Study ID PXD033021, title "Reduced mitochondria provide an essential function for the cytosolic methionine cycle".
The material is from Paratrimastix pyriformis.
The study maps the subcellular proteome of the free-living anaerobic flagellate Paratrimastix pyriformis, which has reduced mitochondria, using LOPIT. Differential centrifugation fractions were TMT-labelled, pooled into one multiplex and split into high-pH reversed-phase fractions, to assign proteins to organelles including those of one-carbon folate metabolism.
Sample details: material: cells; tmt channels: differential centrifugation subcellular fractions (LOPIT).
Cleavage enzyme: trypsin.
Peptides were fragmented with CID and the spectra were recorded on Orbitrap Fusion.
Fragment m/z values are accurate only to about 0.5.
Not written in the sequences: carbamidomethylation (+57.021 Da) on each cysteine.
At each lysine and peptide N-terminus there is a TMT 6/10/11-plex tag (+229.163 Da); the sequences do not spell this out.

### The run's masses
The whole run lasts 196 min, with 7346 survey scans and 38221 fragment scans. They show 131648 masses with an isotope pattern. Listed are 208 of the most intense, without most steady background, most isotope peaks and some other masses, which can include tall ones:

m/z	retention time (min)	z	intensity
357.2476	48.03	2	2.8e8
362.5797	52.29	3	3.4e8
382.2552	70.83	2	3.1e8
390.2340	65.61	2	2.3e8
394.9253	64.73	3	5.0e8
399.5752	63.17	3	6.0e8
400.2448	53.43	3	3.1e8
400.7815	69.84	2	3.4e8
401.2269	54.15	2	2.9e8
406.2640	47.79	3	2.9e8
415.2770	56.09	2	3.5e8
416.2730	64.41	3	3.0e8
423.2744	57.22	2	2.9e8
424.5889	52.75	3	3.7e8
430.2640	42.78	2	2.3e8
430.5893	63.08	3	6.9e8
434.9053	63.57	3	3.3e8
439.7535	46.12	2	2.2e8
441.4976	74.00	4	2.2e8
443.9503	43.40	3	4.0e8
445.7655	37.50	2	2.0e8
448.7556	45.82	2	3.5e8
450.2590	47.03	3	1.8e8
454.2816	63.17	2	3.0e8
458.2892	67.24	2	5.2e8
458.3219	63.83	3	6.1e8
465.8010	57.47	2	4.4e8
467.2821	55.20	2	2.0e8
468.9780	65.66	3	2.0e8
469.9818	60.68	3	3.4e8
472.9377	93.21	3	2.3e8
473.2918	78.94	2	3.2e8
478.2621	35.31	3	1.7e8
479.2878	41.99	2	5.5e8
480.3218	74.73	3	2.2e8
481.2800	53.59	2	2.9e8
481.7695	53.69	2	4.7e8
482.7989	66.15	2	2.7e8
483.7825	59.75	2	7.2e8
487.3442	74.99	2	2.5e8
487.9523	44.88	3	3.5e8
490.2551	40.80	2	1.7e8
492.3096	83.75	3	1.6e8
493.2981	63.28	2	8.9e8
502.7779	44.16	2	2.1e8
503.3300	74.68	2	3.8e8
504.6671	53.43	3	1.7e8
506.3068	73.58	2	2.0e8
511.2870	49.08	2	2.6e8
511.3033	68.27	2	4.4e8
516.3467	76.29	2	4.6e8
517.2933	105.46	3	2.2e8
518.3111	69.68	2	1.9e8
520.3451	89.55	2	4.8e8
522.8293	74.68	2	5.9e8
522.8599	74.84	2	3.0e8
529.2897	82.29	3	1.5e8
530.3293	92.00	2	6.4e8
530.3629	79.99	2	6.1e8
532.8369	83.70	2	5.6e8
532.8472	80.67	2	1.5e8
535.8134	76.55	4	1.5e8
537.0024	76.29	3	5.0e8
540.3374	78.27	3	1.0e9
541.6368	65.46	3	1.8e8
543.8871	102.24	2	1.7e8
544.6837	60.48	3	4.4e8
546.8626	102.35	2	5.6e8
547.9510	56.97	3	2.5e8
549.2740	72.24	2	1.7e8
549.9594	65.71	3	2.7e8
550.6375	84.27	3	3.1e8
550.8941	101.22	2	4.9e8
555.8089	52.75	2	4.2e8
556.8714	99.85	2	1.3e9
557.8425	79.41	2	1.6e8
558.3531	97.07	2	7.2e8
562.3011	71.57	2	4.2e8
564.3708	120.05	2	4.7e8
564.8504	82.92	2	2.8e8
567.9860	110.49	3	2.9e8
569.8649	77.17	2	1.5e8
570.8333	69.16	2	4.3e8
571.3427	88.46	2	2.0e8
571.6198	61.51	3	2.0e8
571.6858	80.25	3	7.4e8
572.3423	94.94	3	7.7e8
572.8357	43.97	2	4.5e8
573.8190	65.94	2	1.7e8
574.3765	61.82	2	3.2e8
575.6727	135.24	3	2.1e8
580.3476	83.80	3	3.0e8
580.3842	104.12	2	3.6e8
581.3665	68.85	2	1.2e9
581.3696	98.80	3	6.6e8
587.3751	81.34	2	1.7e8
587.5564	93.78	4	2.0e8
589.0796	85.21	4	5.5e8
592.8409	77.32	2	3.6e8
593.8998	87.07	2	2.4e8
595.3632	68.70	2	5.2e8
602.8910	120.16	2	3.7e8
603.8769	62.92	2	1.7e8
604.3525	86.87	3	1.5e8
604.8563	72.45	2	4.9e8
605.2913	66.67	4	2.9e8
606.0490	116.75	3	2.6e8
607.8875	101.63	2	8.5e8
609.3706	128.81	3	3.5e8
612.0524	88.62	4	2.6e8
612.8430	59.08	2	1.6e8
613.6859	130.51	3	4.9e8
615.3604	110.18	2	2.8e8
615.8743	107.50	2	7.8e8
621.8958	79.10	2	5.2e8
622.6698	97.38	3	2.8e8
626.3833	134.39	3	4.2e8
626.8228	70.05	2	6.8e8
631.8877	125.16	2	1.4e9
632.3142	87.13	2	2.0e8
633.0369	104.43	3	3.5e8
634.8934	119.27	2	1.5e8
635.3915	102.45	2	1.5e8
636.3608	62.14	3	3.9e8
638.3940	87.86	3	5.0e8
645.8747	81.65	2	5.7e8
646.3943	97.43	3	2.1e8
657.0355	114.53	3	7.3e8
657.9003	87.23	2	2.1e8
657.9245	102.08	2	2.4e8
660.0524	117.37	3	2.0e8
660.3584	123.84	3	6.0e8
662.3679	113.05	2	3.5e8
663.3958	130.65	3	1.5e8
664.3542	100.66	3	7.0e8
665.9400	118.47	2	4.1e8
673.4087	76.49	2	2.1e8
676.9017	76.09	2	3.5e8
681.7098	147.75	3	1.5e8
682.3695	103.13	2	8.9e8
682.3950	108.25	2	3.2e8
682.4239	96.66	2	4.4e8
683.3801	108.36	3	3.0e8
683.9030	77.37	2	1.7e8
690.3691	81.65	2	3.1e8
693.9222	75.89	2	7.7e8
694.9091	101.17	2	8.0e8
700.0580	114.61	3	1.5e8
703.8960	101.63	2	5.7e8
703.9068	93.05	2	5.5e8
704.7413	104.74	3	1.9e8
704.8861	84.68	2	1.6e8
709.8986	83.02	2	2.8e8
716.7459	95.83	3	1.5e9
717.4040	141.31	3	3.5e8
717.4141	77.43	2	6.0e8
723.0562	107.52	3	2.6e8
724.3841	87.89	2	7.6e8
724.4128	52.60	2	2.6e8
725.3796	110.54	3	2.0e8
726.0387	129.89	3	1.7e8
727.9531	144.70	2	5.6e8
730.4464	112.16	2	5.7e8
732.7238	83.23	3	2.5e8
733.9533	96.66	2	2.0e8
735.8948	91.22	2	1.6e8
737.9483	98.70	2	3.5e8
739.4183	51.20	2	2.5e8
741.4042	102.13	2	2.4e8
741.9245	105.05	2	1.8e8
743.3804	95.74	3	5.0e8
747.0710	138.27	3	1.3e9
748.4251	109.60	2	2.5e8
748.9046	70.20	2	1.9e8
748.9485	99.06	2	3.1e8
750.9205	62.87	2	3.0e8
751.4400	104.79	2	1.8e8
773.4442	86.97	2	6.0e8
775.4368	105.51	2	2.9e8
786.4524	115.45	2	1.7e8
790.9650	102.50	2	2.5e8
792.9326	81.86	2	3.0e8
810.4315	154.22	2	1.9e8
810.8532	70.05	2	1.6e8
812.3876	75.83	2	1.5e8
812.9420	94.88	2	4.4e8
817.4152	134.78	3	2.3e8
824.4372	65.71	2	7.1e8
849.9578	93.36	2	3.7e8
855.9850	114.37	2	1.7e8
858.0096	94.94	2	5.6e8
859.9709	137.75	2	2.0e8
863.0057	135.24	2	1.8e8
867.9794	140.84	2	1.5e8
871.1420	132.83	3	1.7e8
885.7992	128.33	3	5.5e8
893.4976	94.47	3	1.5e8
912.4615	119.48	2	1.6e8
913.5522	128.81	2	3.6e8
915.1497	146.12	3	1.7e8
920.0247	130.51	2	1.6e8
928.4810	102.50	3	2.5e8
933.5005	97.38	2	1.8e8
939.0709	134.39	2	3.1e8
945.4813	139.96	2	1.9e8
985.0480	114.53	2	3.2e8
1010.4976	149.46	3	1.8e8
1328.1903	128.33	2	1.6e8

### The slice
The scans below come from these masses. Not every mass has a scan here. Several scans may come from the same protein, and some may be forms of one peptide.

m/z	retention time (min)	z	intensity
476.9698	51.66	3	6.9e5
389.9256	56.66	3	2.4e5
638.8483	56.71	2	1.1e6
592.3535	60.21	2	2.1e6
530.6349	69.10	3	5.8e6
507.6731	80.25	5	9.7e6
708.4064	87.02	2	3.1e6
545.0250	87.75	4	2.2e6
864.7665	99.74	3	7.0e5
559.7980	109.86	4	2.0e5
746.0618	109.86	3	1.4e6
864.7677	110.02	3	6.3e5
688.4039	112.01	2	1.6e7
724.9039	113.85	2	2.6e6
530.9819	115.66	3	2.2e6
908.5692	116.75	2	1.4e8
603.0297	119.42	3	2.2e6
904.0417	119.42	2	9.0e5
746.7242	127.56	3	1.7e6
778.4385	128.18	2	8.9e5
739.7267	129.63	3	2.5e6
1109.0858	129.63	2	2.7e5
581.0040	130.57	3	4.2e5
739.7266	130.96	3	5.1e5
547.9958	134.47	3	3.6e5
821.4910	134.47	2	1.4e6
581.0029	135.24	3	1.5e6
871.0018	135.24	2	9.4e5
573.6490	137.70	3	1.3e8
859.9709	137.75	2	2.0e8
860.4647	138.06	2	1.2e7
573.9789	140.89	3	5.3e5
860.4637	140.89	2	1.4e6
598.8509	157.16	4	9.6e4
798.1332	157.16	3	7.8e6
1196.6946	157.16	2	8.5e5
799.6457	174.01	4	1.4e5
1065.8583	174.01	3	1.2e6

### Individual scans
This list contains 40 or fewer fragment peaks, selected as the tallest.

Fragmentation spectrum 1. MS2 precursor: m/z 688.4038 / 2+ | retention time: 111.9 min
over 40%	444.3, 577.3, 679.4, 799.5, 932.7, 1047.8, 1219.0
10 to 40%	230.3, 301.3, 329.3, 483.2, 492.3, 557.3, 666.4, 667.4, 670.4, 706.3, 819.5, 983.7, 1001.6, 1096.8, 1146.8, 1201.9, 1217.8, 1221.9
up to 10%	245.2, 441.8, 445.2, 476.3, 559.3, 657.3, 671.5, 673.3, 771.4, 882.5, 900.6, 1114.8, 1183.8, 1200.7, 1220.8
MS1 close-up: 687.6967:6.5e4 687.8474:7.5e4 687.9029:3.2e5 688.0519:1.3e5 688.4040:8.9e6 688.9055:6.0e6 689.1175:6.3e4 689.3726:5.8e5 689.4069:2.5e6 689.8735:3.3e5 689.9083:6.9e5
Peptide: VDLIETTISR
Chance of being right: 0.99
Source protein: Uncharacterized protein (PAPYR_4271, A0ABQ8US37)
Peaks accounted for: y8 at 932.7, b2 at 444.3, precursor-H2O++ at 679.4, b5 at 799.5, y9 at 1047.8, y5 at 577.3, b4 at 670.4, b3 at 557.3, y7 at 819.5, b1 at 329.3, b7-H2O at 983.7, y6 at 706.3, b9 at 1201.9, b7 at 1001.6, b8-H2O at 1096.8, a1 at 301.3, b6 at 900.6, b8 at 1114.8, b6-H2O at 882.5, b2 isotope at 445.2, y2-NH3 at 245.2, y4 at 476.3, b9-H2O at 1183.8, a5 at 771.4, y5-H2O at 559.3, b4 isotope at 671.5

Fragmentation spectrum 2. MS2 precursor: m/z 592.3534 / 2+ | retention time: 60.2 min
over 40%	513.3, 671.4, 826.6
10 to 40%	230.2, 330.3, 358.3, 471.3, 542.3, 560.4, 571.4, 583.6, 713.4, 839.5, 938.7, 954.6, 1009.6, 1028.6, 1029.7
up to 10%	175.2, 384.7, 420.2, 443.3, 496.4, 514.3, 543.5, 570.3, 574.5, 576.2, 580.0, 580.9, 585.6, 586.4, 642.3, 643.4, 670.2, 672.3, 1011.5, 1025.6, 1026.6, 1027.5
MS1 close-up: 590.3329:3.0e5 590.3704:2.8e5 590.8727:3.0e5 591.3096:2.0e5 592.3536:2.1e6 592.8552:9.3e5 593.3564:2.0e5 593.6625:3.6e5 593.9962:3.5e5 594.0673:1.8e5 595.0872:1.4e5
Peptide: QIAEPAVAR
Chance of being right: 0.99
Source protein: Ribosome biogenesis protein RLP24 (PAPYR_8883, A0ABQ8UCE0)
Peaks accounted for: y5 at 513.3, b4 at 671.4, y8 at 826.6, b1 at 358.3, precursor-H2O++ at 583.6, y7 at 713.4, b2 at 471.3, b6 at 839.5, b7 at 938.7, b3 at 542.3, b8 at 1009.6, a1 at 330.3, y6 at 642.3, a2 at 443.3, y1 at 175.2, b4 isotope at 672.3, b3 isotope at 543.5

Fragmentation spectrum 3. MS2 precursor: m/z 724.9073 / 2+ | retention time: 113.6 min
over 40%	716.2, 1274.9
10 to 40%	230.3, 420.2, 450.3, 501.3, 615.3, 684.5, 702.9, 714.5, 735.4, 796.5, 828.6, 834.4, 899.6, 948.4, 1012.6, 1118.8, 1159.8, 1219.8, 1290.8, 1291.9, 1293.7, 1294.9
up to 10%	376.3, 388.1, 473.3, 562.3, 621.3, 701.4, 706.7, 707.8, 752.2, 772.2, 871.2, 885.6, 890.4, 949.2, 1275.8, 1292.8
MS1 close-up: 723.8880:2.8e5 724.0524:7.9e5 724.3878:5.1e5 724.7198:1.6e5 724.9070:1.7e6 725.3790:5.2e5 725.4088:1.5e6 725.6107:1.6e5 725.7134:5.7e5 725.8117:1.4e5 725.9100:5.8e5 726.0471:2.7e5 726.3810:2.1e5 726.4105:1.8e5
Peptide: TGLNVNALFDR
Chance of being right: 0.99
Source protein: Ras-related protein Rab-36 (PAPYR_2474, A0ABQ8UPF0)
Peaks accounted for: precursor-H2O++ at 716.2, b10 at 1274.9, b4 at 615.3, y10 at 1118.8, b8 at 1012.6, b7 at 899.6, b3 at 501.3, b6 at 828.6, y8 at 948.4, b5 at 714.5, b9 at 1159.8, y3-NH3 at 420.2, y6 at 735.4, y7 at 834.4, a3 at 473.3, b2 at 388.1, y5 at 621.3, b10 isotope at 1275.8

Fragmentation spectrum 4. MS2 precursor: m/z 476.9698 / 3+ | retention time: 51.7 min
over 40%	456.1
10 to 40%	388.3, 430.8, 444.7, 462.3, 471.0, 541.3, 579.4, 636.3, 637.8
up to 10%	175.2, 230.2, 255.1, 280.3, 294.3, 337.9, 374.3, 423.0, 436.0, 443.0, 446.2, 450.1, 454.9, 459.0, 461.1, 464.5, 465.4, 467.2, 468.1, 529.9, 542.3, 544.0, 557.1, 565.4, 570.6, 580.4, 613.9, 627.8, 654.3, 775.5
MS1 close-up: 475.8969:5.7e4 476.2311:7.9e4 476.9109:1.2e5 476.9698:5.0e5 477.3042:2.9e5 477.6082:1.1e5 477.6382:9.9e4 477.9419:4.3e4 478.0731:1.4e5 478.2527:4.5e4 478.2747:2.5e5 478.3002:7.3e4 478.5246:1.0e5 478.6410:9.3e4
Peptide: KSTIPTAPR
Chance of being right: 0.99
Source protein: Uncharacterized protein (PAPYR_1424, A0ABQ8USX6)
Peaks accounted for: b4++ at 444.7, y5 at 541.3, precursor-H2O+++ at 471.0, b7++ at 579.4, b3++ at 388.3, b6++ at 544.0, y1 at 175.2, y5 isotope at 542.3, y6 at 654.3, b1++ at 294.3, b3 at 775.5

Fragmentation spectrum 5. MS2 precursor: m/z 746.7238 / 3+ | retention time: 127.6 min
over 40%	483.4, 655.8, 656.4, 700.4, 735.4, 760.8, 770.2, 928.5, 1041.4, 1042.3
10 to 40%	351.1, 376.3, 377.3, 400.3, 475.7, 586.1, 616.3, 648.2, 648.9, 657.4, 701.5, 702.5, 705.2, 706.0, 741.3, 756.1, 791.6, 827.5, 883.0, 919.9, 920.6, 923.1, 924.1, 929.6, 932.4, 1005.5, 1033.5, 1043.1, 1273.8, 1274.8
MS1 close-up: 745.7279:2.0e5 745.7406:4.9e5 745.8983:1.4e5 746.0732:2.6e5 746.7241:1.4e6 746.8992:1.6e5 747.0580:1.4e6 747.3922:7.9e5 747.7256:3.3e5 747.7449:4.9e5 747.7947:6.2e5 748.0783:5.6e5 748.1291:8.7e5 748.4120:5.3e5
Peptide: not identified

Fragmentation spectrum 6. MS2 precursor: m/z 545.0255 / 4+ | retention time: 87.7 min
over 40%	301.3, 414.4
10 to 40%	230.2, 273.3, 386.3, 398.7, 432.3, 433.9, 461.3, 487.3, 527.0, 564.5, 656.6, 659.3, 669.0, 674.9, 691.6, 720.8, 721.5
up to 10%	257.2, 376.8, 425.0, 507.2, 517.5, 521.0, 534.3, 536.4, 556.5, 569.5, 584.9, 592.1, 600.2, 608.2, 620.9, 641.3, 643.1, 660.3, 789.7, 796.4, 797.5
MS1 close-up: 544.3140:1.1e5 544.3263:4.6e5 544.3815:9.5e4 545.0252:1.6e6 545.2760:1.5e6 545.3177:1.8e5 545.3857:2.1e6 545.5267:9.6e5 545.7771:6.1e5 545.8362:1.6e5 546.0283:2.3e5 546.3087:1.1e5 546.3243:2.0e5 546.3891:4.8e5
Peptide: GPFQHPFAAEEHIMVTH
Chance of being right: 0.99
Source protein: Phosphoglycerate dehydrogenase (PAPYR_6384, A0ABQ8UHT1)
Peaks accounted for: b12+++ at 527.0, y12++ at 691.6, b10++ at 656.6, b4 at 659.3, y12+++ at 461.3, b5++ at 398.7, y4 at 487.3, b13+++ at 564.5, b11++ at 720.8, b16+++ at 674.9, y7++ at 433.9, b5 at 796.4, y5 at 600.2, b4 isotope at 660.3, b12++ at 789.7, y11++ at 643.1, y10++ at 569.5, b9++ at 592.1, b8++ at 556.5, y2 at 257.2, b5 isotope at 797.5

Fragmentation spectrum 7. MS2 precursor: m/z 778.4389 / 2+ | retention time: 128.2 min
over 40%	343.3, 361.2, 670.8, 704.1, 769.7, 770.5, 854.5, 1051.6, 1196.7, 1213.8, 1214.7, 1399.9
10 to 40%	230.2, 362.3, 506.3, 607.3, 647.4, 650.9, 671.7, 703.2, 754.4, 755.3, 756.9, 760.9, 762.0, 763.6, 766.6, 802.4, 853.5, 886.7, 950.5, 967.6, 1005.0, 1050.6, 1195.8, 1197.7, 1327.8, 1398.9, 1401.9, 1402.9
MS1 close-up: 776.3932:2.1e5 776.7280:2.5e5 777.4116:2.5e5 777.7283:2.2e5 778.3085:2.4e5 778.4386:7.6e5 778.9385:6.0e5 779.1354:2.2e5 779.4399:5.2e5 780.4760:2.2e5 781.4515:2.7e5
Peptide: LYTFVLNDVSR
Chance of being right: 0.98
Source protein: Large subunit ribosomal protein L38e (PAPYR_7711, A0ABQ8UC90)
Peaks accounted for: precursor-H2O++ at 769.7, y3 at 361.2, b1 at 343.3, y10 at 1213.8, b3 or y10++ at 607.3, b5 at 853.5, b8 at 1195.8, b4 at 754.4, y9 at 1050.6, b2 at 506.3, y7 at 802.4, b4 isotope at 755.3

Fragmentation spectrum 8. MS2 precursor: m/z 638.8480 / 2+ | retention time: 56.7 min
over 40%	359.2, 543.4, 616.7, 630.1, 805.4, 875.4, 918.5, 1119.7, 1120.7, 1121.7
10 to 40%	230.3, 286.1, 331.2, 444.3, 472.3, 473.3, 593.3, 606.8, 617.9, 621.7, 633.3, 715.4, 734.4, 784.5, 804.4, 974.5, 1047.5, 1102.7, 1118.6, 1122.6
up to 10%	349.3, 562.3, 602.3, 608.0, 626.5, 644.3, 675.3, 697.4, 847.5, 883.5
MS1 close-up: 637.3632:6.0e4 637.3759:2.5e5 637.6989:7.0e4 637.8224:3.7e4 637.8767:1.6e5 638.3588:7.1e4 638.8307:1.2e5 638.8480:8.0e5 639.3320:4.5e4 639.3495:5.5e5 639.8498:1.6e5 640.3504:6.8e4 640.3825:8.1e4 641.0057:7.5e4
Peptide: ELATACVQR
Chance of being right: 0.99
Source protein: Inner dynein arm light chain (PAPYR_2987, A0ABQ8UNJ6)
Peaks accounted for: precursor-H2O++ at 630.1, y8 at 918.5, b1 at 359.2, y7 at 805.4, b6 at 875.4, b3 at 543.4, b2 at 472.3, b8 at 1102.7, y6 at 734.4, b7 at 974.5, b5 at 715.4, a1 at 331.2, b2 isotope at 473.3, a2 at 444.3, y5 at 633.3, y2-NH3 at 286.1, b4 at 644.3, b4-H2O at 626.5, y4 at 562.3, b5-H2O at 697.4, a6 at 847.5

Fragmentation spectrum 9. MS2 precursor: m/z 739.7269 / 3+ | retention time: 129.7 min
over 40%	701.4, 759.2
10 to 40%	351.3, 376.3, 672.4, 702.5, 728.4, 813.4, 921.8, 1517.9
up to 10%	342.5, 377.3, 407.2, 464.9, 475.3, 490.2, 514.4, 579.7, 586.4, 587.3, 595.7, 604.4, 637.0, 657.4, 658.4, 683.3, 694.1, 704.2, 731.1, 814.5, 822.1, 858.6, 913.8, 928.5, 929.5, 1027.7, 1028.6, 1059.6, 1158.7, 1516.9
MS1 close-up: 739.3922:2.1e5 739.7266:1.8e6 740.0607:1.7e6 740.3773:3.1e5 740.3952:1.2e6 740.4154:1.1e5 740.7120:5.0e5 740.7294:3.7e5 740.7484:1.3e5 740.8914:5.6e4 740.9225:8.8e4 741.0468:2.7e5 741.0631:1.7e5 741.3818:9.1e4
Peptide: GIWAGVDVMDNEPQ(deam)VK
Chance of being right: 0.99
Source protein: Phosphoglycerate dehydrogenase (PAPYR_6384, A0ABQ8UHT1)
Peaks accounted for: b12++ at 759.2, y4 at 701.4, y4++ at 351.3, y4 isotope at 702.5, y1 at 376.3, b6 or y5-NH3 at 813.4, b15++ at 921.8, b8 at 1027.7, b8++ at 514.4, y2 at 475.3, b12 at 1516.9, b7 at 928.5, b8 isotope at 1028.6, b7 isotope at 929.5, y8++ at 595.7, b4 at 657.4, b9 at 1158.7, y4-H2O at 683.3, y1 isotope at 377.3, y3 at 604.4, y7 at 1059.6

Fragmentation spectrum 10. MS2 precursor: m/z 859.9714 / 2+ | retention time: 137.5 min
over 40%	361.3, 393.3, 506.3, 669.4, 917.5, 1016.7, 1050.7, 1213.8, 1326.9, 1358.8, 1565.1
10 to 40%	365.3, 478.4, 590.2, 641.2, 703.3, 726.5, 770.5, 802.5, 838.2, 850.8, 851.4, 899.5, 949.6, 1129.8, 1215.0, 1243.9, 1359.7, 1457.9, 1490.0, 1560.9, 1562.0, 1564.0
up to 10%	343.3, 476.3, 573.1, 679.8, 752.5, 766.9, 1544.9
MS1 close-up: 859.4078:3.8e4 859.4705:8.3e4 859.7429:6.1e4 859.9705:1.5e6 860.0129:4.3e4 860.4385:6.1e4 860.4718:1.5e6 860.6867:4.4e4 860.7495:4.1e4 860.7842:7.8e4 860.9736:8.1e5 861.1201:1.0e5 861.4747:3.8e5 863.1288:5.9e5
Relative to scan 7, this peptide measures about 163.07 Da heavier. The peaks in common include that scan's y3, y7, y9 and y10. Moved by the same mass: scan 7's b1 to 506.3 (b2 here), b2 to 669.4 (b3 here), b4 to 917.5 (b5 here), b5 to 1016.7 (b6 here), b8 to 1358.8 (b9 here).
Peptide: YLYTFVLNDVSR
Chance of being right: 0.99
Source protein: Large subunit ribosomal protein L38e (PAPYR_7711, A0ABQ8UC90)
Peaks accounted for: y10 at 1213.8, y11 at 1326.9, b9 at 1358.8, y9 at 1050.7, b6 at 1016.7, b1 at 393.3, b2 at 506.3, y3 at 361.3, b3 at 669.4, b5 at 917.5, precursor-H2O++ at 851.4, y8 at 949.6, b4 at 770.5, b7 at 1129.8, y7 at 802.5, a1 at 365.3, y6 at 703.3, b5-H2O at 899.5, a2 at 478.4, b8 at 1243.9, a3 at 641.2, b10 at 1457.9, y5 at 590.2, b9 isotope at 1359.7, b4-H2O at 752.5, b11 at 1544.9, y3-H2O or y6-H2O++ at 343.3, y4 at 476.3, y5-NH3 at 573.1

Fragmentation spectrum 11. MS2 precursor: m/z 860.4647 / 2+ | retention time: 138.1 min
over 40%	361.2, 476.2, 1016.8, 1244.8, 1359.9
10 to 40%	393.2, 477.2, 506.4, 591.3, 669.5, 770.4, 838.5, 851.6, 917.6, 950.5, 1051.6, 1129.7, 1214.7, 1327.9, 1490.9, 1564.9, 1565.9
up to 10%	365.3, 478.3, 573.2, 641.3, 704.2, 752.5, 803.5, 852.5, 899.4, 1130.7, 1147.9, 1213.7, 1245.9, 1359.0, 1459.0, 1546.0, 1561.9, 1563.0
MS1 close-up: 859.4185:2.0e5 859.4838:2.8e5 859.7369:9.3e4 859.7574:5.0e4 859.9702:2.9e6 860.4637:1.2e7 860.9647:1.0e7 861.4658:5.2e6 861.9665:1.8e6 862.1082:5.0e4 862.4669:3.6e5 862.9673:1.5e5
Compared with scan 10, this peptide measures about 0.99 Da heavier. The peaks in common include scan 10's b2, b3, b4, b5, b6, b7, y3 and y4.
Peptide: YLYTFVLN(deam)DVSR
Chance of being right: 0.99
Source protein: Large subunit ribosomal protein L38e (PAPYR_7711, A0ABQ8UC90)
Peaks accounted for: b8 at 1244.8, y4 at 476.2, b6 at 1016.8, b9 at 1359.9, y3 at 361.2, b7 at 1129.7, b3 at 669.5, b2 at 506.4, y9 at 1051.6, y11 at 1327.9, y10 at 1214.7, precursor-H2O++ at 851.6, y5 at 591.3, b1 at 393.2, b5 at 917.6, b4 at 770.4, y8 at 950.5, y4 isotope at 477.2, y6 at 704.2, y7 at 803.5, b8 isotope at 1245.9, a3 at 641.3, a1 at 365.3, b10 at 1459.0, b7 isotope at 1130.7, b11 at 1546.0, b5-H2O at 899.4, y5-H2O at 573.2, b4-H2O at 752.5

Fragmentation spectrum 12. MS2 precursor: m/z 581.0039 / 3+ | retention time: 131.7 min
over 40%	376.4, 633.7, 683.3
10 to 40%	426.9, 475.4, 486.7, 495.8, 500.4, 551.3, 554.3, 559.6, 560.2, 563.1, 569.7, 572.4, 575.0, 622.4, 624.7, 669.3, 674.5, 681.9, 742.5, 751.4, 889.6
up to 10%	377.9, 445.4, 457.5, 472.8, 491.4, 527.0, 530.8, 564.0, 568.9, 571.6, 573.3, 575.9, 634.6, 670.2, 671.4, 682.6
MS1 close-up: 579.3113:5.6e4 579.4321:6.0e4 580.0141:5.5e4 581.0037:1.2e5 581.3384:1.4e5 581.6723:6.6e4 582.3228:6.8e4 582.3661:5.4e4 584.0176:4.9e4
Peptide: IASVAAFTEM(ox)VK
Chance of being right: 0.99
Source protein: Large subunit ribosomal protein L38e (PAPYR_7711, A0ABQ8UC90)
Peaks accounted for: y1 at 376.4, b11++ at 683.3, b10++ at 633.7, y2 at 475.4, b6 at 742.5, precursor-H2O+++ at 575.0, y3 at 622.4, b11-H2O++ at 674.5, y6++ at 500.4, b8++ at 495.8, y5++ at 426.9, b7 at 889.6, y4 at 751.4, b7++ at 445.4, b5 at 671.4, y7-H2O++ at 527.0, y2-H2O at 457.5, y8++ at 571.6

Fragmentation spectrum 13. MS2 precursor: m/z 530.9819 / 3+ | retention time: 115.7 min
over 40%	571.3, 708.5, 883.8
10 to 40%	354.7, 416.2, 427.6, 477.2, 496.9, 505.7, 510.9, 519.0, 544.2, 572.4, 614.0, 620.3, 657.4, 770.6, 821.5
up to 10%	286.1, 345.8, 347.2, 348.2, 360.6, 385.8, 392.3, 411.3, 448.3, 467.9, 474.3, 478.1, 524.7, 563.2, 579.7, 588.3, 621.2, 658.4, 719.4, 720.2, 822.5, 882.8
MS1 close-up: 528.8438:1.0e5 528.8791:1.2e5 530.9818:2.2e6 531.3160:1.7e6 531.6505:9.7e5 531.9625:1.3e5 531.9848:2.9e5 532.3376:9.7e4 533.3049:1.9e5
Peptide: ADQLLLHPWLR
Chance of being right: 0.99
Source protein: Serine/threonine-protein kinase sepA (PAPYR_5555, A0ABQ8UH66)
Peaks accounted for: y4 at 571.3, y5 at 708.5, b6 at 883.8, b7++ at 510.9, b5 at 770.6, b4 at 657.4, y6 at 821.5, b3 at 544.2, y5++ at 354.7, y4 isotope at 572.4, b2 at 416.2, b5++ at 385.8, y9++ at 588.3, y4++ at 286.1, y7++ at 467.9, y6 isotope at 822.5, b4 isotope at 658.4, y6++ at 411.3, y3 at 474.3

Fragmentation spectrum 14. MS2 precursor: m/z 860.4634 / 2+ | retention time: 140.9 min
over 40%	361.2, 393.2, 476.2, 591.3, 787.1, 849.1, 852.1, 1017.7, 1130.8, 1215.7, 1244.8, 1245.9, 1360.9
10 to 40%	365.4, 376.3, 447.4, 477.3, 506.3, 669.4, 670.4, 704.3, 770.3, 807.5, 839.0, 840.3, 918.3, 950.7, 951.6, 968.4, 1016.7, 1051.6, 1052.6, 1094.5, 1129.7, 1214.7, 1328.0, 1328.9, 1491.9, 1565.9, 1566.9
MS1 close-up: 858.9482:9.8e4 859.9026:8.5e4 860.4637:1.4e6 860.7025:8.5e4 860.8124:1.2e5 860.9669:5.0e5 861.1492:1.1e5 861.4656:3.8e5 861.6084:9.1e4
The same precursor as scan 11, but 3 min later. The peaks in common include scan 11's b8, y3, y4, y5, y6, y8, y9 and y10.
Peptide: YLYTFVLN(deam)DVSR
Chance of being right: 0.99
Source protein: Large subunit ribosomal protein L38e (PAPYR_7711, A0ABQ8UC90)
Peaks accounted for: y4 at 476.2, y3 at 361.2, y5 at 591.3, b1 at 393.2, b8 at 1244.8, b3 at 669.4, b6 at 1016.7, b7 at 1129.7, b2 at 506.3, y6 at 704.3, y10 at 1214.7, b4 at 770.3, y8 at 950.7, y9 at 1051.6, a1 at 365.4, y4 isotope at 477.3

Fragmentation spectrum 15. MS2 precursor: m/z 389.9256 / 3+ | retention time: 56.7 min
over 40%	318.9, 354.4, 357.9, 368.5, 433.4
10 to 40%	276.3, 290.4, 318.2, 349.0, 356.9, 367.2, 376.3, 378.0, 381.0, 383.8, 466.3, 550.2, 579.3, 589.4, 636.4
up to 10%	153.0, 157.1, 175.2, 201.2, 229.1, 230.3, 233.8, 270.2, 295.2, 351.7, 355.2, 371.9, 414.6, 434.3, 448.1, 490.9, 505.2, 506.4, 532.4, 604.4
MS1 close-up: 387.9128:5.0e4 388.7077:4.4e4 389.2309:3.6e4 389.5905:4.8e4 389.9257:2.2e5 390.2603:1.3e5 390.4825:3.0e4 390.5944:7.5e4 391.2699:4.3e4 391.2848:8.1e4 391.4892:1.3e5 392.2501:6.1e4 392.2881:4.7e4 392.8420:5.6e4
Peptide: HVLGVGK
Chance of being right: 0.99
Source protein: Transmembrane protein 56 (PAPYR_2853, A0ABQ8UP87)
Peaks accounted for: y2 at 433.4, b5++ at 368.5, b4++ at 318.9, y4 at 589.4, b2 at 466.3, b3++ at 290.4, y1 at 376.3, b1 at 367.2, b4 at 636.4, b3 at 579.3, y5++ at 351.7, b2++ at 233.8, y4++ at 295.2, y3 at 532.4, y2 isotope at 434.3

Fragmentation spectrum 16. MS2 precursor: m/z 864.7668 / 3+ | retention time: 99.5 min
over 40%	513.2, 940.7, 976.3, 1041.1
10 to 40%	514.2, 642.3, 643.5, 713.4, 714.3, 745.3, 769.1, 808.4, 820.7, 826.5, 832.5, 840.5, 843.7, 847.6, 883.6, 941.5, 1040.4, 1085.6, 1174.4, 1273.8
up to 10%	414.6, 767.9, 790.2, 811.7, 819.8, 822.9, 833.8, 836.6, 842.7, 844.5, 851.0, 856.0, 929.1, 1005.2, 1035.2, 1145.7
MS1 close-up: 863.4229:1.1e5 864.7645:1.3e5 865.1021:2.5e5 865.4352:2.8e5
Relative to scan 2, the neutral mass is about 1408.59 Da heavier. Shared peaks include scan 2's y6, y7 and y8.
Peptide: VTVTEQEEQSM(ox)MQIAEPAVAR
Chance of being right: 0.75
Alternatives: VTVTEQEEQSMM(ox)QIAEPAVAR (0.15)
Too few site-determining ions to place the modification firmly.
Source protein: Ribosome biogenesis protein RLP24 (PAPYR_8883, A0ABQ8UCE0)
Peaks accounted for, taking the likeliest candidate: b14++ at 940.7, b15++ at 976.3, y6 at 642.3, y7 at 713.4, b16++ at 1040.4, b19++ at 1174.4, y8 at 826.5, y6 isotope at 643.5, y7 isotope at 714.3, y10 at 1085.6, b9 at 1273.8, b11-H2O++ at 745.3, b12++ at 819.8, b8 at 1145.7

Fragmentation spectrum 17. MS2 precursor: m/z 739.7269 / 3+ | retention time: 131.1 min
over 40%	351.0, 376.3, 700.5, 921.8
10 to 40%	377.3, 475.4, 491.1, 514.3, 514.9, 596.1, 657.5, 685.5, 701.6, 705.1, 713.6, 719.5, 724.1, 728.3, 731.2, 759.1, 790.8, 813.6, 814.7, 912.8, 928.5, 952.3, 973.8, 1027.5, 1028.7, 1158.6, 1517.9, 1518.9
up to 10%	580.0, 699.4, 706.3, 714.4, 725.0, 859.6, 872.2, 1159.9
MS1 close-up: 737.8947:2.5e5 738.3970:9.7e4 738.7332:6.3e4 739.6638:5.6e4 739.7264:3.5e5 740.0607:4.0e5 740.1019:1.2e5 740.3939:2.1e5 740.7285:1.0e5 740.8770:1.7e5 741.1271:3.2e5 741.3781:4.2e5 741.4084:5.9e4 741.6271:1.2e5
The same precursor as scan 9. A modification may sit on another residue here, which would move the fragments between the two sites. The peaks in common include that scan's b8, b8++, b9, b15++, y1, y2, y4++ and y8++.
Peptide: GIWAGVDVMDN(deam)EPQVK
Chance of being right: 0.95
Source protein: Phosphoglycerate dehydrogenase (PAPYR_6384, A0ABQ8UHT1)
Peaks accounted for: y4 at 700.5, y4++ at 351.0, b15++ at 921.8, y1 at 376.3, b6 at 813.6, y4 isotope at 701.6, b12 at 1517.9, y2 at 475.4, b8 at 1027.5, y1 isotope at 377.3, b6 isotope at 814.7, b7 at 928.5, b8++ at 514.3, b9 at 1158.6, y8++ at 596.1, b4 at 657.5, b9++ at 580.0, b14++ at 872.2

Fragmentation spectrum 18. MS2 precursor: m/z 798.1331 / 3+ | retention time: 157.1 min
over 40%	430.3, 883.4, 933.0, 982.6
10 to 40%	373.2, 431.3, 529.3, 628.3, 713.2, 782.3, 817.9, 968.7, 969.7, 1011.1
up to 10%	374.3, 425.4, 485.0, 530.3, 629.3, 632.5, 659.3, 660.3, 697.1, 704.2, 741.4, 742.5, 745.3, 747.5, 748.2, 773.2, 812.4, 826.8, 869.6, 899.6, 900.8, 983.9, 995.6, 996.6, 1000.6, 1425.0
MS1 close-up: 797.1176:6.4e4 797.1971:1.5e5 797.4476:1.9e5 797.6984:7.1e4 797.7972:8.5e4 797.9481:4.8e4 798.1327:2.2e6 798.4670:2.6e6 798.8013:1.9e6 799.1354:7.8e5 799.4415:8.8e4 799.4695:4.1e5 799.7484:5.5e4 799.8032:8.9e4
Peptide: WTAAPLVPVVETSALVVGPTR
Chance of being right: 0.99
Source protein: Uncharacterized protein (PAPYR_4271, A0ABQ8US37)
Peaks accounted for: b16++ at 933.0, y4 at 430.3, b15++ at 883.4, b7 at 968.7, y5 at 529.3, y3 at 373.2, b7 isotope at 969.7, y14++ at 713.2, y6 at 628.3, y4 isotope at 431.3, b13-H2O++ at 782.3, y7 at 741.4, y5 isotope at 530.3, b4 at 659.3, y8 at 812.4, b12++ at 747.5, y6 isotope at 629.3, y3 isotope at 374.3, b10++ at 632.5, y7 isotope at 742.5, b6 at 869.6, y9 at 899.6, b11++ at 697.1, b4 isotope at 660.3, y10 at 1000.6

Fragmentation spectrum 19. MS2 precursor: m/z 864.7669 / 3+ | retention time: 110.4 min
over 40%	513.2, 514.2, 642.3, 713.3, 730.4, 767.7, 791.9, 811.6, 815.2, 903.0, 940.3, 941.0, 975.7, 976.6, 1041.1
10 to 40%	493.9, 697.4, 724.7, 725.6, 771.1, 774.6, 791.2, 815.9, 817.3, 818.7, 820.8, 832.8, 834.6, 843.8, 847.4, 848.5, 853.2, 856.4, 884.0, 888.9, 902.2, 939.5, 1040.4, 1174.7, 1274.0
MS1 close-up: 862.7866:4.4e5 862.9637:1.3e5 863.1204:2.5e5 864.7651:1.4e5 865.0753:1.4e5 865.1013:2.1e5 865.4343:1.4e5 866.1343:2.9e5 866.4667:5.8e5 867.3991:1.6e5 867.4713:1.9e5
Peptide: VTVTEQEEQSMM(ox)QIAEPAVAR
Chance of being right: 0.45
Alternatives: VTVTEQEEQSM(ox)MQIAEPAVAR (0.45)
Too few site-determining ions to place the modification firmly.
Source protein: Ribosome biogenesis protein RLP24 (PAPYR_8883, A0ABQ8UCE0)
Peaks accounted for, taking the likeliest candidate: y5 at 513.2, b14++ at 940.3, y7 at 713.3, b15++ at 975.7, y6 at 642.3, b16++ at 1040.4, b13++ at 884.0, y15++ at 853.2, y13++ at 724.7

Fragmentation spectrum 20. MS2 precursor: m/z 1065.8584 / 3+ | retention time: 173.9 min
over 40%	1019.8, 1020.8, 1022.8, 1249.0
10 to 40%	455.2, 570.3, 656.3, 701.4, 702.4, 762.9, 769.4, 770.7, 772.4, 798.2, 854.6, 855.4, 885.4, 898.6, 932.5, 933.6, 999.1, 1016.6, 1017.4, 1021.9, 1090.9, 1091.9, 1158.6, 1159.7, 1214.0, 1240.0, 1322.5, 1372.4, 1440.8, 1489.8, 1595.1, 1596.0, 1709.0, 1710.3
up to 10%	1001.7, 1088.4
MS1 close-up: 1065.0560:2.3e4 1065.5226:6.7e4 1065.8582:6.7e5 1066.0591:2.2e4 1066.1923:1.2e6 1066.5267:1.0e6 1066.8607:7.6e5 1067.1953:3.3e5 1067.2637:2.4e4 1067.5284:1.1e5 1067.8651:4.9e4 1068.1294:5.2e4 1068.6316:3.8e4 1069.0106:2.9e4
Peptide: LLAELYSPEDYALSNEAADEAFVHDAL
Chance of being right: 0.90
Source protein: Translation initiation factor eIF2B subunit beta (PAPYR_7893, A0ABQ8UGE5)
Peaks accounted for: b16++ or b7 at 1019.8, b12++ at 798.2, b6 at 932.5, y9 at 1016.6, y6 at 701.4, b13++ at 854.6, y4 at 455.2, y7 at 772.4, b5 at 769.4, b18++ at 1090.9, y22++ at 1214.0, y11 at 1158.6, b12 at 1595.1, b4 at 656.3, b7-H2O at 1001.7

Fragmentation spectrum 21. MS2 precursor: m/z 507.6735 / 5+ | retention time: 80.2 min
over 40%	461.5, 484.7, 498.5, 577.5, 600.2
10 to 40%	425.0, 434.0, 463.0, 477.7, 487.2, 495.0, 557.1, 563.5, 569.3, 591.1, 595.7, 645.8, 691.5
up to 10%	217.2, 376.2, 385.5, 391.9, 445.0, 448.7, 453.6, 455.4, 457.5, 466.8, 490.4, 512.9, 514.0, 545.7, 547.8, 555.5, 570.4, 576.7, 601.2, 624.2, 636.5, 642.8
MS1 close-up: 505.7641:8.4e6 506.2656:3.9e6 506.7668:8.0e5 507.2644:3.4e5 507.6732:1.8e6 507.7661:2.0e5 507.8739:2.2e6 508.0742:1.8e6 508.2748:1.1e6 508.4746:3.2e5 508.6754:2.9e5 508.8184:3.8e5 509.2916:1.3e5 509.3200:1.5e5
Relative to scan 6, this peptide measures about 357.26 Da heavier. Shared peaks include scan 6's y4, y5, y7++, y10++, y11++, y12++ and y12+++. Shifted by that mass, divided by the ion's charge: scan 6's b5++ to 577.5 (b6++ here), b12+++ to 645.8 (b13+++ here).
Peptide: KGPFQHPFAAEEHIMVTH
Chance of being right: 0.98
Source protein: Phosphoglycerate dehydrogenase (PAPYR_6384, A0ABQ8UHT1)
Peaks accounted for: b6++ at 577.5, y12+++ at 461.5, y8++ at 498.5, y5 at 600.2, b11+++ at 557.1, b13+++ at 645.8, y10++ at 569.3, y12++ at 691.5, y7++ at 434.0, y4 at 487.2, y11++ at 642.8, b4++ at 445.0, y5 isotope at 601.2

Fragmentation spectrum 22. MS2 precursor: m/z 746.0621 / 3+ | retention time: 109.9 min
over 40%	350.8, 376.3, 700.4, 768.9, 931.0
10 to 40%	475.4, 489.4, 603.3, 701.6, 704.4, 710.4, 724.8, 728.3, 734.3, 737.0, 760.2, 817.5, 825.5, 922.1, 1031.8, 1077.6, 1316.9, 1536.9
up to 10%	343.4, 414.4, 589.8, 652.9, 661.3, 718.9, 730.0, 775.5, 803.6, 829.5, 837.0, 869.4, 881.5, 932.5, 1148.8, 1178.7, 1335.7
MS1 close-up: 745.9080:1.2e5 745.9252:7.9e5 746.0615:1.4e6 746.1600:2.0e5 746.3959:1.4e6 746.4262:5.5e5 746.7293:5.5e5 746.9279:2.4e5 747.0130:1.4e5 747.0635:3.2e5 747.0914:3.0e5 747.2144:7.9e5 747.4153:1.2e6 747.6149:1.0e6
Relative to scan 9, this peptide measures about 19.01 Da heavier. Shared peaks include scan 9's y1 and y2. Shifted by that mass, divided by the ion's charge: that scan's b12++ to 768.9, b15++ to 931.0.
Peptide: GIW(kyn)AGVDVM(ox)DNEPQVK
Chance of being right: 0.85
Alternatives: none of these (0.15)
Source protein: Phosphoglycerate dehydrogenase (PAPYR_6384, A0ABQ8UHT1)
Peaks accounted for: y4 at 700.4, b12++ at 768.9, y4++ at 350.8, y1 at 376.3, b15++ at 931.0, y11++ or b12-H2O++ at 760.2, b12 at 1536.9, y2 at 475.4, b15-H2O++ at 922.1, b6 or b13++ at 817.5, b8 at 1031.8, y3 or y8++ at 603.3, b11++ at 704.4, y10++ at 710.4, b14++ at 881.5, b9++ at 589.8, b7 at 932.5, y9++ at 652.9, y5 at 829.5, b4 at 661.3, b9 at 1178.7

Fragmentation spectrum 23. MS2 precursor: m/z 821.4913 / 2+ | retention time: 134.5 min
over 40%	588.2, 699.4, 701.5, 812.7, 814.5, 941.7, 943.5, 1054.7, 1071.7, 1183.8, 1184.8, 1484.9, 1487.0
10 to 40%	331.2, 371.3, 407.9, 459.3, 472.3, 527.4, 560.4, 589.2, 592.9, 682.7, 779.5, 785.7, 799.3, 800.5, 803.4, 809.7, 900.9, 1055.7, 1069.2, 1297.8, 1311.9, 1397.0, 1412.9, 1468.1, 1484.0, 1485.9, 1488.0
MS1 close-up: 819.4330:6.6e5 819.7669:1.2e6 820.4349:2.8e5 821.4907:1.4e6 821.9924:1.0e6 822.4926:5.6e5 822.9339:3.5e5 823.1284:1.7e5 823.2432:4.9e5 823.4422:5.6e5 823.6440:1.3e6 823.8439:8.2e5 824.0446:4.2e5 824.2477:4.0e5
Peptide: TQELLEQLIVAR
Chance of being right: 0.99
Source protein: Inner dynein arm light chain (PAPYR_2987, A0ABQ8UNJ6)
Peaks accounted for: precursor-H2O++ at 812.7, b3 at 588.2, b6 at 943.5, b4 at 701.5, y9 at 1054.7, y6 at 699.4, b5 at 814.5, y10 at 1183.8, b7 at 1071.7, y8 at 941.7, b9 at 1297.8, y11 at 1311.9, b11 at 1468.1, y9 isotope at 1055.7, b2 at 459.3, b10 at 1397.0, a3 at 560.4, b1 at 331.2, b3 isotope at 589.2

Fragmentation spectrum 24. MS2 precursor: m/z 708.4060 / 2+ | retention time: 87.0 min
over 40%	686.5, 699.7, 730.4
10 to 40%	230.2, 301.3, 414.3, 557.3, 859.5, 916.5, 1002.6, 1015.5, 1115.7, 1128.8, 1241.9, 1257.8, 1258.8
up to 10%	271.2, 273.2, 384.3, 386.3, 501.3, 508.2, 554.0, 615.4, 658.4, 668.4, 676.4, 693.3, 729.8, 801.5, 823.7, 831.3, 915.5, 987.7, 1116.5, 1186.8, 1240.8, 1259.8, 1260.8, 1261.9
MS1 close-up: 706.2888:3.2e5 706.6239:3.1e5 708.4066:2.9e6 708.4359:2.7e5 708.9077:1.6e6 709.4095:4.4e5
Peptide: ALSNDEGVLIR
Chance of being right: 0.99
Source protein: Serine/threonine-protein kinase sepA (PAPYR_5555, A0ABQ8UH66)
Peaks accounted for: y6 at 686.5, b5 at 730.4, precursor-H2O++ at 699.7, y5 at 557.3, b6 at 859.5, y9 at 1002.6, b8 at 1015.5, b10 at 1241.9, y10 at 1115.7, b9 at 1128.8, b7 at 916.5, b1 at 301.3, b2 at 414.3, y8 at 915.5, b3 at 501.3, b4 at 615.4, a1 at 273.2, y3-NH3 at 384.3, a8 at 987.7, y7 at 801.5, y6-H2O at 668.4, y2-NH3 at 271.2, a2 at 386.3, y10 isotope at 1116.5

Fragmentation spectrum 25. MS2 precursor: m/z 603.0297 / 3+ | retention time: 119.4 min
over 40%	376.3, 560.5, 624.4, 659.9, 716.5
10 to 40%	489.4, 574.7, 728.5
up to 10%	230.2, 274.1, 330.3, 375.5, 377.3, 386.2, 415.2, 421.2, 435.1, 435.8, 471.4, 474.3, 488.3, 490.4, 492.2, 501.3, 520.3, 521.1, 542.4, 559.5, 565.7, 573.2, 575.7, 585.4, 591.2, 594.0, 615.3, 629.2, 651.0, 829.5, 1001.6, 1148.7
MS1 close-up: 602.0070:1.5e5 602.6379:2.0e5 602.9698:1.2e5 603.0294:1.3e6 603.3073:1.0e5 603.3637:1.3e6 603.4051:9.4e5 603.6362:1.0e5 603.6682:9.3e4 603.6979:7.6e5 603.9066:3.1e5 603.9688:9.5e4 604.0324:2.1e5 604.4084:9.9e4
Peptide: AINTVTGDFVAIK
Chance of being right: 0.99
Source protein: Serine/threonine-protein kinase sepA (PAPYR_5555, A0ABQ8UH66)
Peaks accounted for: b11++ at 659.9, b12++ at 716.5, b10++ at 624.4, y1 at 376.3, y3 at 560.5, y2 at 489.4, b9++ at 574.7, b5 at 728.5, b8 at 1001.6, b8-H2O++ at 492.2, b8++ at 501.3, y2 isotope at 490.4, b6++ at 415.2, b9 at 1148.7, y1 isotope at 377.3, b11-H2O++ at 651.0, y3-H2O at 542.4, b10-H2O++ at 615.3, y2-H2O at 471.4, b6 at 829.5

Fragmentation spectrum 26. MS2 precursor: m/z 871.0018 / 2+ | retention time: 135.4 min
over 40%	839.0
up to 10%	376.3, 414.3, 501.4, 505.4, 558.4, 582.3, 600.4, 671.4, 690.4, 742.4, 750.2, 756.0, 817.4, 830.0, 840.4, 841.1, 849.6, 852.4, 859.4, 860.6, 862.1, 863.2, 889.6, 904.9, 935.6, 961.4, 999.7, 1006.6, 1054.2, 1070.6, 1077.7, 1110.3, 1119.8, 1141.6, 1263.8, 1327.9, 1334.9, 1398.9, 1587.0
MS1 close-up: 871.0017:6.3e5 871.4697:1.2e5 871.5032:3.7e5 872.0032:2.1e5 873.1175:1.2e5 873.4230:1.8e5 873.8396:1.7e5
The same neutral mass as scan 12, in a different charge state, but 4 min later. The peaks in common include scan 12's b5, b6, b7 and y1.
Peptide: IASVAAFTEM(ox)VK
Chance of being right: 0.99
Source protein: Large subunit ribosomal protein L38e (PAPYR_7711, A0ABQ8UC90)
Peaks accounted for: b6 at 742.4, b5 at 671.4, precursor-H2O++ at 862.1, y1 at 376.3, b4 at 600.4, b9 at 1119.8, y7 at 1070.6, b3 at 501.4, y6 at 999.7, y11 at 1398.9, y5 at 852.4, y8 at 1141.6, b7 at 889.6, b2 at 414.3, y10 at 1327.9, b4-H2O at 582.3

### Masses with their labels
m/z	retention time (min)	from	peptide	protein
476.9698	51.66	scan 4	KSTIPTAPR	Uncharacterized protein (A0ABQ8USX6)
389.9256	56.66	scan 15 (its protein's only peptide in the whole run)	HVLGVGK	Transmembrane protein 56 (A0ABQ8UP87) (rests on one peptide)
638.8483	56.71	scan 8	ELATACVQR	Inner dynein arm light chain (A0ABQ8UNJ6)
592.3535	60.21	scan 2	QIAEPAVAR	Ribosome biogenesis protein RLP24 (A0ABQ8UCE0)
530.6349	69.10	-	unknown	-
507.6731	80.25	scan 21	KGPFQHPFAAEEHIMVTH	Phosphoglycerate dehydrogenase (A0ABQ8UHT1)
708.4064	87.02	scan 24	ALSNDEGVLIR	Serine/threonine-protein kinase sepA (A0ABQ8UH66)
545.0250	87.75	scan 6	GPFQHPFAAEEHIMVTH	Phosphoglycerate dehydrogenase (A0ABQ8UHT1)
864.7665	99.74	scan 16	VTVTEQEEQSM(ox)MQIAEPAVAR (site uncertain)	Ribosome biogenesis protein RLP24 (A0ABQ8UCE0)
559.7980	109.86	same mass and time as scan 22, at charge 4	GIW(kyn)AGVDVM(ox)DNEPQVK	Phosphoglycerate dehydrogenase (A0ABQ8UHT1)
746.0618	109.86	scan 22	GIW(kyn)AGVDVM(ox)DNEPQVK	Phosphoglycerate dehydrogenase (A0ABQ8UHT1)
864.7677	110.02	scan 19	VTVTEQEEQSMM(ox)QIAEPAVAR (site uncertain)	Ribosome biogenesis protein RLP24 (A0ABQ8UCE0)
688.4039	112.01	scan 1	VDLIETTISR	Uncharacterized protein (A0ABQ8US37)
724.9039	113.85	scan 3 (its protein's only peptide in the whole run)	TGLNVNALFDR	Ras-related protein Rab-36 (A0ABQ8UPF0) (rests on one peptide)
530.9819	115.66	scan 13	ADQLLLHPWLR	Serine/threonine-protein kinase sepA (A0ABQ8UH66)
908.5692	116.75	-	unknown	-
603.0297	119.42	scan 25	AINTVTGDFVAIK	Serine/threonine-protein kinase sepA (A0ABQ8UH66)
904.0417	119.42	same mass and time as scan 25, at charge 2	AINTVTGDFVAIK	Serine/threonine-protein kinase sepA (A0ABQ8UH66)
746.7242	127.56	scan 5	unknown	-
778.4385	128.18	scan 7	LYTFVLNDVSR	Large subunit ribosomal protein L38e (A0ABQ8UC90)
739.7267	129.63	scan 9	GIWAGVDVMDNEPQ(deam)VK	Phosphoglycerate dehydrogenase (A0ABQ8UHT1)
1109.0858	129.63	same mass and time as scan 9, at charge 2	GIWAGVDVMDNEPQ(deam)VK	Phosphoglycerate dehydrogenase (A0ABQ8UHT1)
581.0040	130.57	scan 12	IASVAAFTEM(ox)VK	Large subunit ribosomal protein L38e (A0ABQ8UC90)
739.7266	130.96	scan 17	GIWAGVDVMDN(deam)EPQVK	Phosphoglycerate dehydrogenase (A0ABQ8UHT1)
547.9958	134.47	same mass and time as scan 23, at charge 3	TQELLEQLIVAR	Inner dynein arm light chain (A0ABQ8UNJ6)
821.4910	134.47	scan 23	TQELLEQLIVAR	Inner dynein arm light chain (A0ABQ8UNJ6)
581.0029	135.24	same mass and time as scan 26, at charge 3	IASVAAFTEM(ox)VK	Large subunit ribosomal protein L38e (A0ABQ8UC90)
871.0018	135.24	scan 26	IASVAAFTEM(ox)VK	Large subunit ribosomal protein L38e (A0ABQ8UC90)
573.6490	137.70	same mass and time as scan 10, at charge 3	YLYTFVLNDVSR	Large subunit ribosomal protein L38e (A0ABQ8UC90)
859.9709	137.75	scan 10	YLYTFVLNDVSR	Large subunit ribosomal protein L38e (A0ABQ8UC90)
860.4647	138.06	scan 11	YLYTFVLN(deam)DVSR	Large subunit ribosomal protein L38e (A0ABQ8UC90)
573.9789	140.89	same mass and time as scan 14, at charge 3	YLYTFVLN(deam)DVSR	Large subunit ribosomal protein L38e (A0ABQ8UC90)
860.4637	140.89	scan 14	YLYTFVLN(deam)DVSR	Large subunit ribosomal protein L38e (A0ABQ8UC90)
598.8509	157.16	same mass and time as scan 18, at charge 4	WTAAPLVPVVETSALVVGPTR	Uncharacterized protein (A0ABQ8US37)
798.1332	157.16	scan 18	WTAAPLVPVVETSALVVGPTR	Uncharacterized protein (A0ABQ8US37)
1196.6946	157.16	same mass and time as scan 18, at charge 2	WTAAPLVPVVETSALVVGPTR	Uncharacterized protein (A0ABQ8US37)
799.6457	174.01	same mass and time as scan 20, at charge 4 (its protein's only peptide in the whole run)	LLAELYSPEDYALSNEAADEAFVHDAL	Translation initiation factor eIF2B subunit beta (A0ABQ8UGE5) (rests on one peptide)
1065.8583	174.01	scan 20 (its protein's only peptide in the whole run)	LLAELYSPEDYALSNEAADEAFVHDAL	Translation initiation factor eIF2B subunit beta (A0ABQ8UGE5) (rests on one peptide)

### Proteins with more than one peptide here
- Scans 1 and 18: 2 peptides of Uncharacterized protein (PAPYR_4271, A0ABQ8US37). These scans cover residues 76-85 and 217-237 of its 447 residues.
- Scans 2, 16 and 19: 2 peptides of Ribosome biogenesis protein RLP24 (PAPYR_8883, A0ABQ8UCE0). These scans cover residues 133-153 of its 193 residues.
- Scans 6, 9, 17, 21 and 22: 3 peptides of Phosphoglycerate dehydrogenase (PAPYR_6384, A0ABQ8UHT1). These scans cover residues 275-308 of its 343 residues.
- Scans 7, 10, 11, 12, 14 and 26: 3 peptides of Large subunit ribosomal protein L38e (PAPYR_7711, A0ABQ8UC90). These scans cover residues 5-16 and 41-52 of its 69 residues.
- Scans 8 and 23: 2 peptides of Inner dynein arm light chain (PAPYR_2987, A0ABQ8UNJ6). These scans cover residues 71-82 and 831-839 of its 1419 residues.
- Scans 13, 24 and 25: 3 peptides of Serine/threonine-protein kinase sepA (PAPYR_5555, A0ABQ8UH66). These scans cover residues 31-43, 262-272 and 1162-1172 of its 1188 residues.